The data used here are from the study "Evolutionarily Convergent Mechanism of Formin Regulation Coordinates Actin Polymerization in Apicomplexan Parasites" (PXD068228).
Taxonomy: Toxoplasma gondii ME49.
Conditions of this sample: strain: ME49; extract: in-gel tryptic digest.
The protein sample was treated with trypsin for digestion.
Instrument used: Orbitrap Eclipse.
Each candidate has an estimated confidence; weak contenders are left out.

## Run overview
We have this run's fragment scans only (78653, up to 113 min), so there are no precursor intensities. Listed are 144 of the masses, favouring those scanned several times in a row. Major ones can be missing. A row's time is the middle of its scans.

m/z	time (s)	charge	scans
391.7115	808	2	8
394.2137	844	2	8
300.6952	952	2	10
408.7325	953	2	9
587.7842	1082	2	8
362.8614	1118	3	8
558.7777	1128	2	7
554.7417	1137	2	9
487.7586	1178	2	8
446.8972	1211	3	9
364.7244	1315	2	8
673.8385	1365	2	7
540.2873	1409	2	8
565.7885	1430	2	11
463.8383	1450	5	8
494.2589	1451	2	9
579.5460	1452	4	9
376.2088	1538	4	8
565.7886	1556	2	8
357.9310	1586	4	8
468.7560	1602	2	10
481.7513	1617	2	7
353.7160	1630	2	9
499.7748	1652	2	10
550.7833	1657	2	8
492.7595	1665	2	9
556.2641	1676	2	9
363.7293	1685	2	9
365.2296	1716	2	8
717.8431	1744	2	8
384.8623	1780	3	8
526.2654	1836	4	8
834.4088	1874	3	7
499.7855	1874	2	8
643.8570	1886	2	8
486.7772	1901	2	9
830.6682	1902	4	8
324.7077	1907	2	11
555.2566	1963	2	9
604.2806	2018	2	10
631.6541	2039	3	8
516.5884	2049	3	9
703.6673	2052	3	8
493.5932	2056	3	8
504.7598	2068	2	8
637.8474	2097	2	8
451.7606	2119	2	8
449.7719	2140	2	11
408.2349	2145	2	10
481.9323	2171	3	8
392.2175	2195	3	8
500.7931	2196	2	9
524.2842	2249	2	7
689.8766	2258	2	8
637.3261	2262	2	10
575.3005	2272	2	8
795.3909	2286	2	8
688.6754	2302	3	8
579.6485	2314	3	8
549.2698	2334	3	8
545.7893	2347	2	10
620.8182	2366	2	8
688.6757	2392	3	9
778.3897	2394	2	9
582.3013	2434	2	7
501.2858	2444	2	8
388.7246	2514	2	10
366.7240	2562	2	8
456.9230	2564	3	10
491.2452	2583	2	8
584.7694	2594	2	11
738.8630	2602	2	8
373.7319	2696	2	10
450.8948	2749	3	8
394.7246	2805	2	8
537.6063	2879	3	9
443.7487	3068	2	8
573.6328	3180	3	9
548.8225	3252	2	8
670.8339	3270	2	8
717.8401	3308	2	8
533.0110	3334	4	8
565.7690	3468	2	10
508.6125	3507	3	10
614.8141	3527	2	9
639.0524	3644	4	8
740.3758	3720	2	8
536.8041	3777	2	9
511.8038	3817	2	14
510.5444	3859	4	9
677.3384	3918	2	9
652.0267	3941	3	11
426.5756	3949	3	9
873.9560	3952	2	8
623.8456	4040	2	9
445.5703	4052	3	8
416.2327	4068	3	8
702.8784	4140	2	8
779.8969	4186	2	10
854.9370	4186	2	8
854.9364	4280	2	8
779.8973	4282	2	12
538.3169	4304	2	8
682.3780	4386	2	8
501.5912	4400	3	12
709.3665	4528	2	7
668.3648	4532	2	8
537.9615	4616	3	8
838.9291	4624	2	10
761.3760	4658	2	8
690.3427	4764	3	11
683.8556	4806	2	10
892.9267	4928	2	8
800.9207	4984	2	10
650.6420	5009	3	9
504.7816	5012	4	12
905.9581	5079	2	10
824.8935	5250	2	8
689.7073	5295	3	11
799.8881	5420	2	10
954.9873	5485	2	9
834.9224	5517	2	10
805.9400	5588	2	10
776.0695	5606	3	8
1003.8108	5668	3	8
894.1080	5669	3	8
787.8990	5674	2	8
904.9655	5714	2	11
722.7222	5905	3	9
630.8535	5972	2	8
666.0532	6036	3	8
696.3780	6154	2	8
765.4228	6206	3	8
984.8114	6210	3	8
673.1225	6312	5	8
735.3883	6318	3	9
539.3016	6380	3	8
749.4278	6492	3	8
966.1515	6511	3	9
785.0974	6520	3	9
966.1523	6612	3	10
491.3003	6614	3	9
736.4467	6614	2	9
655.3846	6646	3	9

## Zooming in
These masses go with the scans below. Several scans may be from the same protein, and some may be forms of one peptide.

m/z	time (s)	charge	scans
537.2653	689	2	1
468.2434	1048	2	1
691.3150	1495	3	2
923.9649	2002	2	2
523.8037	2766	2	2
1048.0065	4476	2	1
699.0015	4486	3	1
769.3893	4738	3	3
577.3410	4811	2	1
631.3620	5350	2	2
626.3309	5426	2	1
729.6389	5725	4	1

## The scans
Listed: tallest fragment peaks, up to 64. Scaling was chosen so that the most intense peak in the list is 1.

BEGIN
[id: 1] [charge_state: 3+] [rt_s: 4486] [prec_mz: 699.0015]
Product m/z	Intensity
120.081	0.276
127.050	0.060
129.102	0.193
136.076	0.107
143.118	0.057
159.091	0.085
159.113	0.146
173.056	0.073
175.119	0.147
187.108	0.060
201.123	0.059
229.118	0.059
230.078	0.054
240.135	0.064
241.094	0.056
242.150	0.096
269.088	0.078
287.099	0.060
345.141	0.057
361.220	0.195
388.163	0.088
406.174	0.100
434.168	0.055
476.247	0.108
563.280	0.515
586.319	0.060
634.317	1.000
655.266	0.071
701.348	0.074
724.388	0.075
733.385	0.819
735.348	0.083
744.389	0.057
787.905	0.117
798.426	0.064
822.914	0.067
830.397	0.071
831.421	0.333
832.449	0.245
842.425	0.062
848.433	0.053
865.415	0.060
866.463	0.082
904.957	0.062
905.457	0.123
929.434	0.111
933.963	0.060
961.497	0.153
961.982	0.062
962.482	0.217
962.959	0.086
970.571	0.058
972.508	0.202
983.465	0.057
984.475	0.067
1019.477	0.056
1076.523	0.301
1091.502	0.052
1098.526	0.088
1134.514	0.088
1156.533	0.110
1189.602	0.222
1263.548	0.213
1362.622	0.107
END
Call: GDGGFSGAEKLDEVVASDVSR
Estimated probability: 0.99
From: PGAP1 family protein (TGME49_205040, S8GDV6)
Identified fragments:
175.119: y1 +R
361.220: y3 +VS
476.247: y4 +D
563.280: y5 +S
634.317: y6 +A
733.385: y7 +V
832.449: y8 +V
961.497: y9 +E
1076.523: y10 +D
1189.602: y11 +L
787.905: y15++
831.421: y16++ +S
904.957: y17++ +F
961.982: y19++ +GG
173.056: b2 +GD
230.078: b3 +G
287.099: b4 +G
434.168: b5 +F
1019.477: b11
1134.514: b12 +D
1263.548: b13 +E
1362.622: b14 +V
822.914: y16-NH3++
269.088: b4-H2O
406.174: a5
159.113: int(VS-CO)
187.108: int(VS)
201.123: int(LD-CO)
229.118: int(LD)
345.141: int(SGAE)
120.081: Imm-F
905.457: y17++ iso1

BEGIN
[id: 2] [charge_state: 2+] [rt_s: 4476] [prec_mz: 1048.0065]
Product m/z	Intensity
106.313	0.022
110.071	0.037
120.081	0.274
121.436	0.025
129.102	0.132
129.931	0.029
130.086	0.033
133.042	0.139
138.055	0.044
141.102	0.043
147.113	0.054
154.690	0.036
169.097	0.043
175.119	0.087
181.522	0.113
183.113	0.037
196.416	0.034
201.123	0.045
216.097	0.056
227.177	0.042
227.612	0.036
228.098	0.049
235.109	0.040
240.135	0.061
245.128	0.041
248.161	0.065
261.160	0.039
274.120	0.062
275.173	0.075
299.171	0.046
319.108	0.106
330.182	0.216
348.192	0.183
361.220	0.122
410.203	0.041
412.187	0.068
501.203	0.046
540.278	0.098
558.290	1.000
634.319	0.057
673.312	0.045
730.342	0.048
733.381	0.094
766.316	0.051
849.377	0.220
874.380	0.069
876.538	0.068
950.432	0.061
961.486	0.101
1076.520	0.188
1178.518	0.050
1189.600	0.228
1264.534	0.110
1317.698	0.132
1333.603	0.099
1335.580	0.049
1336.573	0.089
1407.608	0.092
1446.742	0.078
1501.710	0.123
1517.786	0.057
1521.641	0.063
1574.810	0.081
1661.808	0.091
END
Same neutral mass as scan 1, at another charge and at about the same time. The peaks in common include scan 1's y1, y3, y6, y7, y9, y10 and y11.
Call: GDGGFSGAEKLDEVVASDVSR
Estimated probability: 0.99
From: PGAP1 family protein (TGME49_205040, S8GDV6)
Identified fragments:
175.119: y1 +R
361.220: y3 +VS
634.319: y6 +ASD
733.381: y7 +V
961.486: y9 +EV
1076.520: y10 +D
1189.600: y11 +L
1317.698: y12 +K
1446.742: y13 +E
1517.786: y14 +A
1574.810: y15 +G
1661.808: y16 +S
245.128: y2-NH3
673.312: b14-NH3++
216.097: int(SGA)
120.081: Imm-F
Further peaks fit a co-eluting peptide: LSFLLNAASSSEGSGDPGEGAK, charge 2, m/z 1047.50; its peaks: y1 147.113, b2 201.123, y3 275.173, b3 348.192, y6 558.290, y14 1264.534

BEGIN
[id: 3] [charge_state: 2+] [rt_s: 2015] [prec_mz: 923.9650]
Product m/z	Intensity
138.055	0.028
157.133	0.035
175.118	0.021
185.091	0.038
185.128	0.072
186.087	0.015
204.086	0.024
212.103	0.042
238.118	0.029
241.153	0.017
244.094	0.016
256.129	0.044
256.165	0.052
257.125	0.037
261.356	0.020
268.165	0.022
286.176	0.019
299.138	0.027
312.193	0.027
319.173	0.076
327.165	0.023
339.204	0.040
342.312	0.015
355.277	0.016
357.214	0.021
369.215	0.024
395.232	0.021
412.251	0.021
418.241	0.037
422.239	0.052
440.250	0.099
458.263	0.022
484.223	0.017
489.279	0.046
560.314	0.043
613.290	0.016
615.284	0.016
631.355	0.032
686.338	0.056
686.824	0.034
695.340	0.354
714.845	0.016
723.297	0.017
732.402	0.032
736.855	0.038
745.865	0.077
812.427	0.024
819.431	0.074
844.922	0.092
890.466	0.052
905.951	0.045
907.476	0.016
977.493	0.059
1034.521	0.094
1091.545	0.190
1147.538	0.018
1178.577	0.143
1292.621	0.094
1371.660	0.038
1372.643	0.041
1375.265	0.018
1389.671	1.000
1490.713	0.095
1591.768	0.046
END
Call: ALATTPNSGGSASTAAAVGSR
Estimated probability: 0.99
From: PGAP1 family protein (TGME49_205040, S8GDV6)
Identified fragments:
175.118: y1 +R
319.173: y3 +GS
418.241: y4 +V
489.279: y5 +A
560.314: y6 +A
631.355: y7 +A
732.402: y8 +T
819.431: y9 +S
890.466: y10 +A
977.493: y11 +S
1034.521: y12 +G
1091.545: y13 +G
1178.577: y14 +S
1292.621: y15 +N
1389.671: y16 +P
695.340: y16++
1490.713: y17 +T
745.865: y17++
1591.768: y18 +T
185.128: b2 +AL
256.165: b3 +A
357.214: b4 +T
458.263: b5 +T
1371.660: y16-H2O
1372.643: y16-NH3
686.338: y16-H2O++
686.824: y16-NH3++
736.855: y17-H2O++
339.204: b4-H2O
440.250: b5-H2O
157.133: a2
212.103: int(PN)
268.165: int(LAT-H2O)
286.176: int(LAT)
299.138: int(PNS)

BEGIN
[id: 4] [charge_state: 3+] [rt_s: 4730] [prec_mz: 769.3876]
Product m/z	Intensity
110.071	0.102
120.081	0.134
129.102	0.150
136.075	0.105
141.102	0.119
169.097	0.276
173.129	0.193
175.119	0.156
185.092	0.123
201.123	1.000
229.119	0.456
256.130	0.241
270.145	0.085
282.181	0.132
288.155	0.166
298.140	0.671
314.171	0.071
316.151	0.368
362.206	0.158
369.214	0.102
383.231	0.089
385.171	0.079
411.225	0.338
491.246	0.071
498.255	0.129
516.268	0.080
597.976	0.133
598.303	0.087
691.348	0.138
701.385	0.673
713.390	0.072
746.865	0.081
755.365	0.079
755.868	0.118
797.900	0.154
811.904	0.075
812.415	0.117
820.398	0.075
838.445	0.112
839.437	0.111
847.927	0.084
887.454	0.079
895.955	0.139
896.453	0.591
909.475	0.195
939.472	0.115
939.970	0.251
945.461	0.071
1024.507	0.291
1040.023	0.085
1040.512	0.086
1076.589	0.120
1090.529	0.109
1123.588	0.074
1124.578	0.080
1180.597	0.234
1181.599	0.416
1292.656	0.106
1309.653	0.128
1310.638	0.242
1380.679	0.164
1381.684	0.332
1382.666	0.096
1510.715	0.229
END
Call: DLSISPALEAEGVDAHPLEGSAK
Estimated probability: 0.99
From: PGAP1 family protein (TGME49_205040, S8GDV6)
Identified fragments:
362.206: y4
491.246: y5 +E
701.385: y7 +PL
838.445: y8 +H
909.475: y9 +A
1024.507: y10 +D
1123.588: y11 +V
1180.597: y12 +G
1309.653: y13 +E
1380.679: y14 +A
755.365: y15++ +E
811.904: y16++ +L
895.955: y18++ +PA
939.472: y19++ +S
229.119: b2 +DL
316.151: b3 +S
516.268: b5 +IS
129.102: y1-H2O
298.140: b3-H2O
411.225: b4-H2O
498.255: b5-H2O
201.123: a2
288.155: a3
141.102: int(PA-CO)
169.097: int(PA)
185.092: int(SP)
256.130: int(SPA)
282.181: int(PAL)
314.171: int(ALE)
369.214: int(ISPA)
110.071: Imm-H
755.868: y15++ iso1
939.970: y19++ iso1

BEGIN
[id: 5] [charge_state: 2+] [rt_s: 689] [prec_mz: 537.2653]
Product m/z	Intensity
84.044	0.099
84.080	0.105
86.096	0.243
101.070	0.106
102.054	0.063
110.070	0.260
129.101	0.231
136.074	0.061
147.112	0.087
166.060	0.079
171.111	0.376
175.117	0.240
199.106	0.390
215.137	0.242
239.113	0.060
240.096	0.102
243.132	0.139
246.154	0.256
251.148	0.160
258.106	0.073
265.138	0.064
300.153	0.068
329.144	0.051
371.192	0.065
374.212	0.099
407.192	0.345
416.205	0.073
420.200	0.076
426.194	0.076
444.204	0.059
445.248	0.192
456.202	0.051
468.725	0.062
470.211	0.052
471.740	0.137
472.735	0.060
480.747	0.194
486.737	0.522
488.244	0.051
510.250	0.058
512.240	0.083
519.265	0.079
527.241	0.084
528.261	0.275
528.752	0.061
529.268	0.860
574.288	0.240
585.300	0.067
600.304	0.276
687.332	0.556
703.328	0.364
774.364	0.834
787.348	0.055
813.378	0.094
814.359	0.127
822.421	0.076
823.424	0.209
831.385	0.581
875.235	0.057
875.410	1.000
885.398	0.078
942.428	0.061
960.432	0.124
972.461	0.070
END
Call: TPTSSAPGEAR
Estimated probability: 0.99
From: PGAP1 family protein (TGME49_205040, S8GDV6)
Identified fragments:
175.117: y1 +R
246.154: y2 +A
529.268: y5 +PGE
265.138: y5++
600.304: y6 +A
687.332: y7 +S
774.364: y8 +S
875.410: y9 +T
972.461: y10 +P
486.737: y10++
199.106: b2 +TP
300.153: b3 +T
512.240: y5-NH3
456.202: b5-H2O
527.241: b6-H2O
171.111: a2
528.752: parent-NH3++
240.096: int(GEA-H2O)
258.106: int(GEA)
444.204: int(PTSSA)
84.044: Imm-E-H2O
102.054: Imm-E

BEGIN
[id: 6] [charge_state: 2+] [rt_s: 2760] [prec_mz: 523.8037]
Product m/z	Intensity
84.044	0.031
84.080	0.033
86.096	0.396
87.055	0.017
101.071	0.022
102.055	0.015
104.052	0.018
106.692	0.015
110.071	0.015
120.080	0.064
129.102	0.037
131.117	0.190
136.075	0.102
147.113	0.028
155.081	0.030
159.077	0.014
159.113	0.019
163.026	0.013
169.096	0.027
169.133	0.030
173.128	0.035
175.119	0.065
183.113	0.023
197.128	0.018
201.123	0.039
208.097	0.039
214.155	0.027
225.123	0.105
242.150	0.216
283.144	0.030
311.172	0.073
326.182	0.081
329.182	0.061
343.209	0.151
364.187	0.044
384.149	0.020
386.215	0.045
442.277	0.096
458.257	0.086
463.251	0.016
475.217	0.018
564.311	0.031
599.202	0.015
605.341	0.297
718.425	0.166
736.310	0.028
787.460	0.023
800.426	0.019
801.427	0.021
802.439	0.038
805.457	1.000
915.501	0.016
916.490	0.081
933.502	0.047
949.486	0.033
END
Call: LQSLYVPAR
Estimated probability: 0.99
From: PGAP1 family protein (TGME49_205040, S8GDV6)
Identified fragments:
175.119: y1 +R
343.209: y3 +PA
442.277: y4 +V
718.425: y6 +LY
805.457: y7 +S
242.150: b2 +LQ
329.182: b3 +S
326.182: y3-NH3
915.501: y8-H2O
916.490: y8-NH3
458.257: y8-H2O++
225.123: b2-NH3
311.172: b3-H2O
214.155: a2
169.096: int(PA)
169.133: int(VP-CO)
173.128: int(SL-CO)
183.113: int(SL-H2O)
197.128: int(VP)
201.123: int(SL)
364.187: int(SLY)
84.044: Imm-Q-NH3
86.096: Imm-L/I
101.071: Imm-Q
136.075: Imm-Y

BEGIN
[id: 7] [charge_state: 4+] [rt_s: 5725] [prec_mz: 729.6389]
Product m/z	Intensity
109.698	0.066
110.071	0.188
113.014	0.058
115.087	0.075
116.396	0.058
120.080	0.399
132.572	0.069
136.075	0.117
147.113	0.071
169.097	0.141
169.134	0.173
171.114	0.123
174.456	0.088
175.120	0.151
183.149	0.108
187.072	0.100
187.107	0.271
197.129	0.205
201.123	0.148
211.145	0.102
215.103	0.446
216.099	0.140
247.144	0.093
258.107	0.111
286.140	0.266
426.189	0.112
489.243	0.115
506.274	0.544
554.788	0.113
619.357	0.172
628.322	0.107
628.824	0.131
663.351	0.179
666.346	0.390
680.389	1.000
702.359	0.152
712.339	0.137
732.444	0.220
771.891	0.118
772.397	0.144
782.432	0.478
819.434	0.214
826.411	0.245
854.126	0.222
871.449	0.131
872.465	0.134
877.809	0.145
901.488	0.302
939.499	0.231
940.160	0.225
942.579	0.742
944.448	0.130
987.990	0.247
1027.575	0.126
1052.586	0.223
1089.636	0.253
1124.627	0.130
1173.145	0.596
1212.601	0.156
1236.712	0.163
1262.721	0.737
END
Call: VDAASQPGHTLHSQLHFFPLLLPFSR
Estimated probability: 0.90
From: PGAP1 family protein (TGME49_205040, S8GDV6)
Identified fragments:
175.120: y1 +R
506.274: y4 +PFS
619.357: y5 +L
732.444: y6 +L
942.579: y8 +PL
1089.636: y9 +F
1236.712: y10 +F
939.499: y25+++
215.103: b2 +VD
286.140: b3 +A
771.891: b15++
489.243: y4-NH3
187.107: a2
258.107: int(DAA)
110.071: Imm-H
120.080: Imm-F
772.397: b15++ iso1

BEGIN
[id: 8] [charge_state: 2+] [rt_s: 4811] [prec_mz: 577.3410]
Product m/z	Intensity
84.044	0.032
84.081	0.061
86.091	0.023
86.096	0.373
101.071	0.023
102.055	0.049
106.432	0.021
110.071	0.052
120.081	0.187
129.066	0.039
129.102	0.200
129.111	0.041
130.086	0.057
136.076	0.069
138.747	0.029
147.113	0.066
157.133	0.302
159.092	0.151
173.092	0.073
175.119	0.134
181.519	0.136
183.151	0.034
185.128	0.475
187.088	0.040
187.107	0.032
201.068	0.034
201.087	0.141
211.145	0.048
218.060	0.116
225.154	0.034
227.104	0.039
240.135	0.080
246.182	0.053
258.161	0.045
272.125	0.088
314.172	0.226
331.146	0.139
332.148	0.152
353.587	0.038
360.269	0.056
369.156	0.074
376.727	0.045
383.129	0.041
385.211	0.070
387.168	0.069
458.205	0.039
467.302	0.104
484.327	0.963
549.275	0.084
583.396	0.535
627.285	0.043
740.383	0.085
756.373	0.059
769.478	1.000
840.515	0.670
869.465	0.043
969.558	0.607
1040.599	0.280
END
Call: LAEAWVPLVR
Estimated probability: 0.99
From: PGAP1 family protein (TGME49_205040, S8GDV6)
Identified fragments:
175.119: y1 +R
484.327: y4 +PLV
583.396: y5 +V
769.478: y6 +W
840.515: y7 +A
969.558: y8 +E
1040.599: y9 +A
185.128: b2 +LA
314.172: b3 +E
385.211: b4 +A
467.302: y4-NH3
376.727: y6-NH3++
157.133: a2
173.092: int(AE-CO)
183.151: int(PL-CO)
201.087: int(AE)
211.145: int(PL)
272.125: int(AEA)
369.156: int(EAW-H2O)
387.168: int(EAW)
458.205: int(AEAW)
84.044: Imm-E-H2O
86.096: Imm-L/I
102.055: Imm-E
159.092: Imm-W

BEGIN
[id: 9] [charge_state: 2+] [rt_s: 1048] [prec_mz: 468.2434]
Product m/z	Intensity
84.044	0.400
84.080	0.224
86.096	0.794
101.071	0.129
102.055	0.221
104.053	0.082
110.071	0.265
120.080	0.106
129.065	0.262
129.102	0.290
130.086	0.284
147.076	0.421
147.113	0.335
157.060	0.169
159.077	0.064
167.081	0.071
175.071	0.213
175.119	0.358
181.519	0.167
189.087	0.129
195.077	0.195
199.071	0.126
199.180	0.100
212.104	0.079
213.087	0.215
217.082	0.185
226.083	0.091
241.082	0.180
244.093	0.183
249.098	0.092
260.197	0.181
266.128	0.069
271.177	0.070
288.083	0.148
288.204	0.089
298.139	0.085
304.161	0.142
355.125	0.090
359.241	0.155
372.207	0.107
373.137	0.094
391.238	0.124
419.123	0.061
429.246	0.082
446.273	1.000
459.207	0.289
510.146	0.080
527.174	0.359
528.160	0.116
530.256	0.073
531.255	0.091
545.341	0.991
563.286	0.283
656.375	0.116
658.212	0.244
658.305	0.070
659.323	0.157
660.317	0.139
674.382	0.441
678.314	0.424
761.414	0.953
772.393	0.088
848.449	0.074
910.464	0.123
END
Call: SSSEVSALR
Estimated probability: 0.99
From: PGAP1 family protein (TGME49_205040, S8GDV6)
Identified fragments:
175.119: y1 +R
288.204: y2 +L
359.241: y3 +A
446.273: y4 +S
545.341: y5 +V
674.382: y6 +E
761.414: y7 +S
848.449: y8 +S
175.071: b2 +SS
271.177: y2-NH3
429.246: y4-NH3
656.375: y6-H2O
372.207: y7-H2O++
157.060: b2-H2O
244.093: b3-H2O
373.137: b4-H2O
147.076: a2
159.077: int(SA)
189.087: int(SE-CO)
199.071: int(SE-H2O)
217.082: int(SE)
84.044: Imm-E-H2O
86.096: Imm-L/I
102.055: Imm-E

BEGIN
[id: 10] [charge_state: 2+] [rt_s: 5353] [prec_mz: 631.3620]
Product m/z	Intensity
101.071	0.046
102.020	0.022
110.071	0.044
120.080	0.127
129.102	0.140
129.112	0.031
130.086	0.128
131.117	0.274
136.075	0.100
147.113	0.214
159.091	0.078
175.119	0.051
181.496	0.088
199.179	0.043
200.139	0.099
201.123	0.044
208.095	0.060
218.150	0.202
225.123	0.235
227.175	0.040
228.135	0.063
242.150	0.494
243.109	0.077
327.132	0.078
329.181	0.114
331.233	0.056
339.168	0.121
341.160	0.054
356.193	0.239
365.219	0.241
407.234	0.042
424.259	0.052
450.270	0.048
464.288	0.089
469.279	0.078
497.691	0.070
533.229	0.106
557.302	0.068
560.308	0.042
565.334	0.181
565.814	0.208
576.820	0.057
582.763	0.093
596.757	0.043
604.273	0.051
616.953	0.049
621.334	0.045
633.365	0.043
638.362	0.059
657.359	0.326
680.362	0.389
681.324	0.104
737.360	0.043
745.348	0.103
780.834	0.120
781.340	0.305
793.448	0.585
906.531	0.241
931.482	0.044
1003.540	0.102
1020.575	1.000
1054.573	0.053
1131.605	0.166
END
Call: LQNLLDTVFAK
Estimated probability: 0.99
From: PGAP1 family protein (TGME49_205040, S8GDV6)
Identified fragments:
147.113: y1 +K
218.150: y2 +A
365.219: y3 +F
464.288: y4 +V
565.334: y5 +T
680.362: y6 +D
793.448: y7 +L
906.531: y8 +L
1020.575: y9 +N
242.150: b2 +LQ
356.193: b3 +N
469.279: b4 +L
129.102: y1-H2O
130.086: y1-NH3
200.139: y2-H2O
201.123: y2-NH3
1003.540: y9-NH3
1131.605: y10-NH3
565.814: y10-H2O++
225.123: b2-NH3
339.168: b3-NH3
199.179: int(LL-CO)
227.175: int(LL)
228.135: int(NL)
243.109: int(QN)
101.071: Imm-Q
120.080: Imm-F

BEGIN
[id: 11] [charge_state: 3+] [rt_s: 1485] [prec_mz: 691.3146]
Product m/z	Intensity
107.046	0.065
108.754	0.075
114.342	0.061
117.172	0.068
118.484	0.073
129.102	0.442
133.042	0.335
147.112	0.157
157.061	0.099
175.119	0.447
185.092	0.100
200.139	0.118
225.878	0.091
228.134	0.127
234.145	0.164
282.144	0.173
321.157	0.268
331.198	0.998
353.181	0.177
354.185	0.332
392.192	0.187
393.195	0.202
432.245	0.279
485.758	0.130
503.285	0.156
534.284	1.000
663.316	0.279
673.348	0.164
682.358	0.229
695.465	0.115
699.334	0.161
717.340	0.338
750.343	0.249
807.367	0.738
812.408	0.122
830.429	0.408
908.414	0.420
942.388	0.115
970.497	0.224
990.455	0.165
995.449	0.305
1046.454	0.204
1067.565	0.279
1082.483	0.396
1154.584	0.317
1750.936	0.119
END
Call: LKADDSSLC(+57.02)SSTGSC(+57.02)ATPSK
Estimated probability: 0.99
From: PGAP1 family protein (TGME49_205040, S8GDV6)
Identified fragments:
147.112: y1 +K
234.145: y2 +S
331.198: y3 +P
432.245: y4 +T
503.285: y5 +A
663.316: y6 +C(+57.02)
750.343: y7 +S
807.367: y8 +G
908.414: y9 +T
995.449: y10 +S
1082.483: y11 +S
717.340: b7
830.429: b8 +L
990.455: b9 +C(+57.02)
129.102: y1-H2O
699.334: b7-H2O
812.408: b8-H2O
185.092: int(PS)
200.139: int(KA)
133.042: Imm-C(cam)

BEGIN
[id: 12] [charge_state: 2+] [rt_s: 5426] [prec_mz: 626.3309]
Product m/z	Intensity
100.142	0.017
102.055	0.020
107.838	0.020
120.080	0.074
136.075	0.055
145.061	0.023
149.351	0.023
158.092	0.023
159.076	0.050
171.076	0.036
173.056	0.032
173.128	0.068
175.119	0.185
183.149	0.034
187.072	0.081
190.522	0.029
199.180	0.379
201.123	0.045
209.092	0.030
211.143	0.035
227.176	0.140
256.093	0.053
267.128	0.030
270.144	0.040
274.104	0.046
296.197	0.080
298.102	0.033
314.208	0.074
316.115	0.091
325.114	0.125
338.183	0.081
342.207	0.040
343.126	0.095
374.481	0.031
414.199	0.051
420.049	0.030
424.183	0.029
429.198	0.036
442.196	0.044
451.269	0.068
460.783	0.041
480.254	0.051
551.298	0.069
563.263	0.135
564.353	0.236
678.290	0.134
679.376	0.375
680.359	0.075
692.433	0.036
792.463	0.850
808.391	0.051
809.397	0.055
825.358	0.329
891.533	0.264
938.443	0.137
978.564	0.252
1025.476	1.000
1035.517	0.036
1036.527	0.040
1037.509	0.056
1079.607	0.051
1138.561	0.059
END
Call: GDTSVLDLLYR
Estimated probability: 0.99
From: PGAP1 family protein (TGME49_205040, S8GDV6)
Identified fragments:
175.119: y1 +R
338.183: y2 +Y
451.269: y3 +L
564.353: y4 +L
679.376: y5 +D
792.463: y6 +L
891.533: y7 +V
978.564: y8 +S
1079.607: y9 +T
173.056: b2 +GD
274.104: b3 +T
158.092: y1-NH3
256.093: b3-H2O
343.126: b4-H2O
442.196: b5-H2O
145.061: a2
199.180: int(LL-CO)
227.176: int(LL)
136.075: Imm-Y

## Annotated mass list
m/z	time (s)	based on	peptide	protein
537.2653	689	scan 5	TPTSSAPGEAR	PGAP1 family protein (S8GDV6)
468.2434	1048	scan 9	SSSEVSALR	PGAP1 family protein (S8GDV6)
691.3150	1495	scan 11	LKADDSSLC(+57.02)SSTGSC(+57.02)ATPSK	PGAP1 family protein (S8GDV6)
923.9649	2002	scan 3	ALATTPNSGGSASTAAAVGSR	PGAP1 family protein (S8GDV6)
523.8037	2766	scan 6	LQSLYVPAR	PGAP1 family protein (S8GDV6)
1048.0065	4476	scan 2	GDGGFSGAEKLDEVVASDVSR	PGAP1 family protein (S8GDV6)
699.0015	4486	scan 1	GDGGFSGAEKLDEVVASDVSR	PGAP1 family protein (S8GDV6)
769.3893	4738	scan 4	DLSISPALEAEGVDAHPLEGSAK	PGAP1 family protein (S8GDV6)
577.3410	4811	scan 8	LAEAWVPLVR	PGAP1 family protein (S8GDV6)
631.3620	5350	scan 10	LQNLLDTVFAK	PGAP1 family protein (S8GDV6)
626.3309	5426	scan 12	GDTSVLDLLYR	PGAP1 family protein (S8GDV6)
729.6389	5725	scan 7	VDAASQPGHTLHSQLHFFPLLLPFSR	PGAP1 family protein (S8GDV6)

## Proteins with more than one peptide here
- Scans 1, 2, 3, 4, 5, 6, 7, 8, 9, 10, 11 and 12: 11 peptides of PGAP1 family protein (TGME49_205040, S8GDV6). These scans cover residues 355-363, 399-430, 557-582, 655-685, 747-757, 907-927, 936-955, 998-1008 and 1269-1279 of its 2110 residues.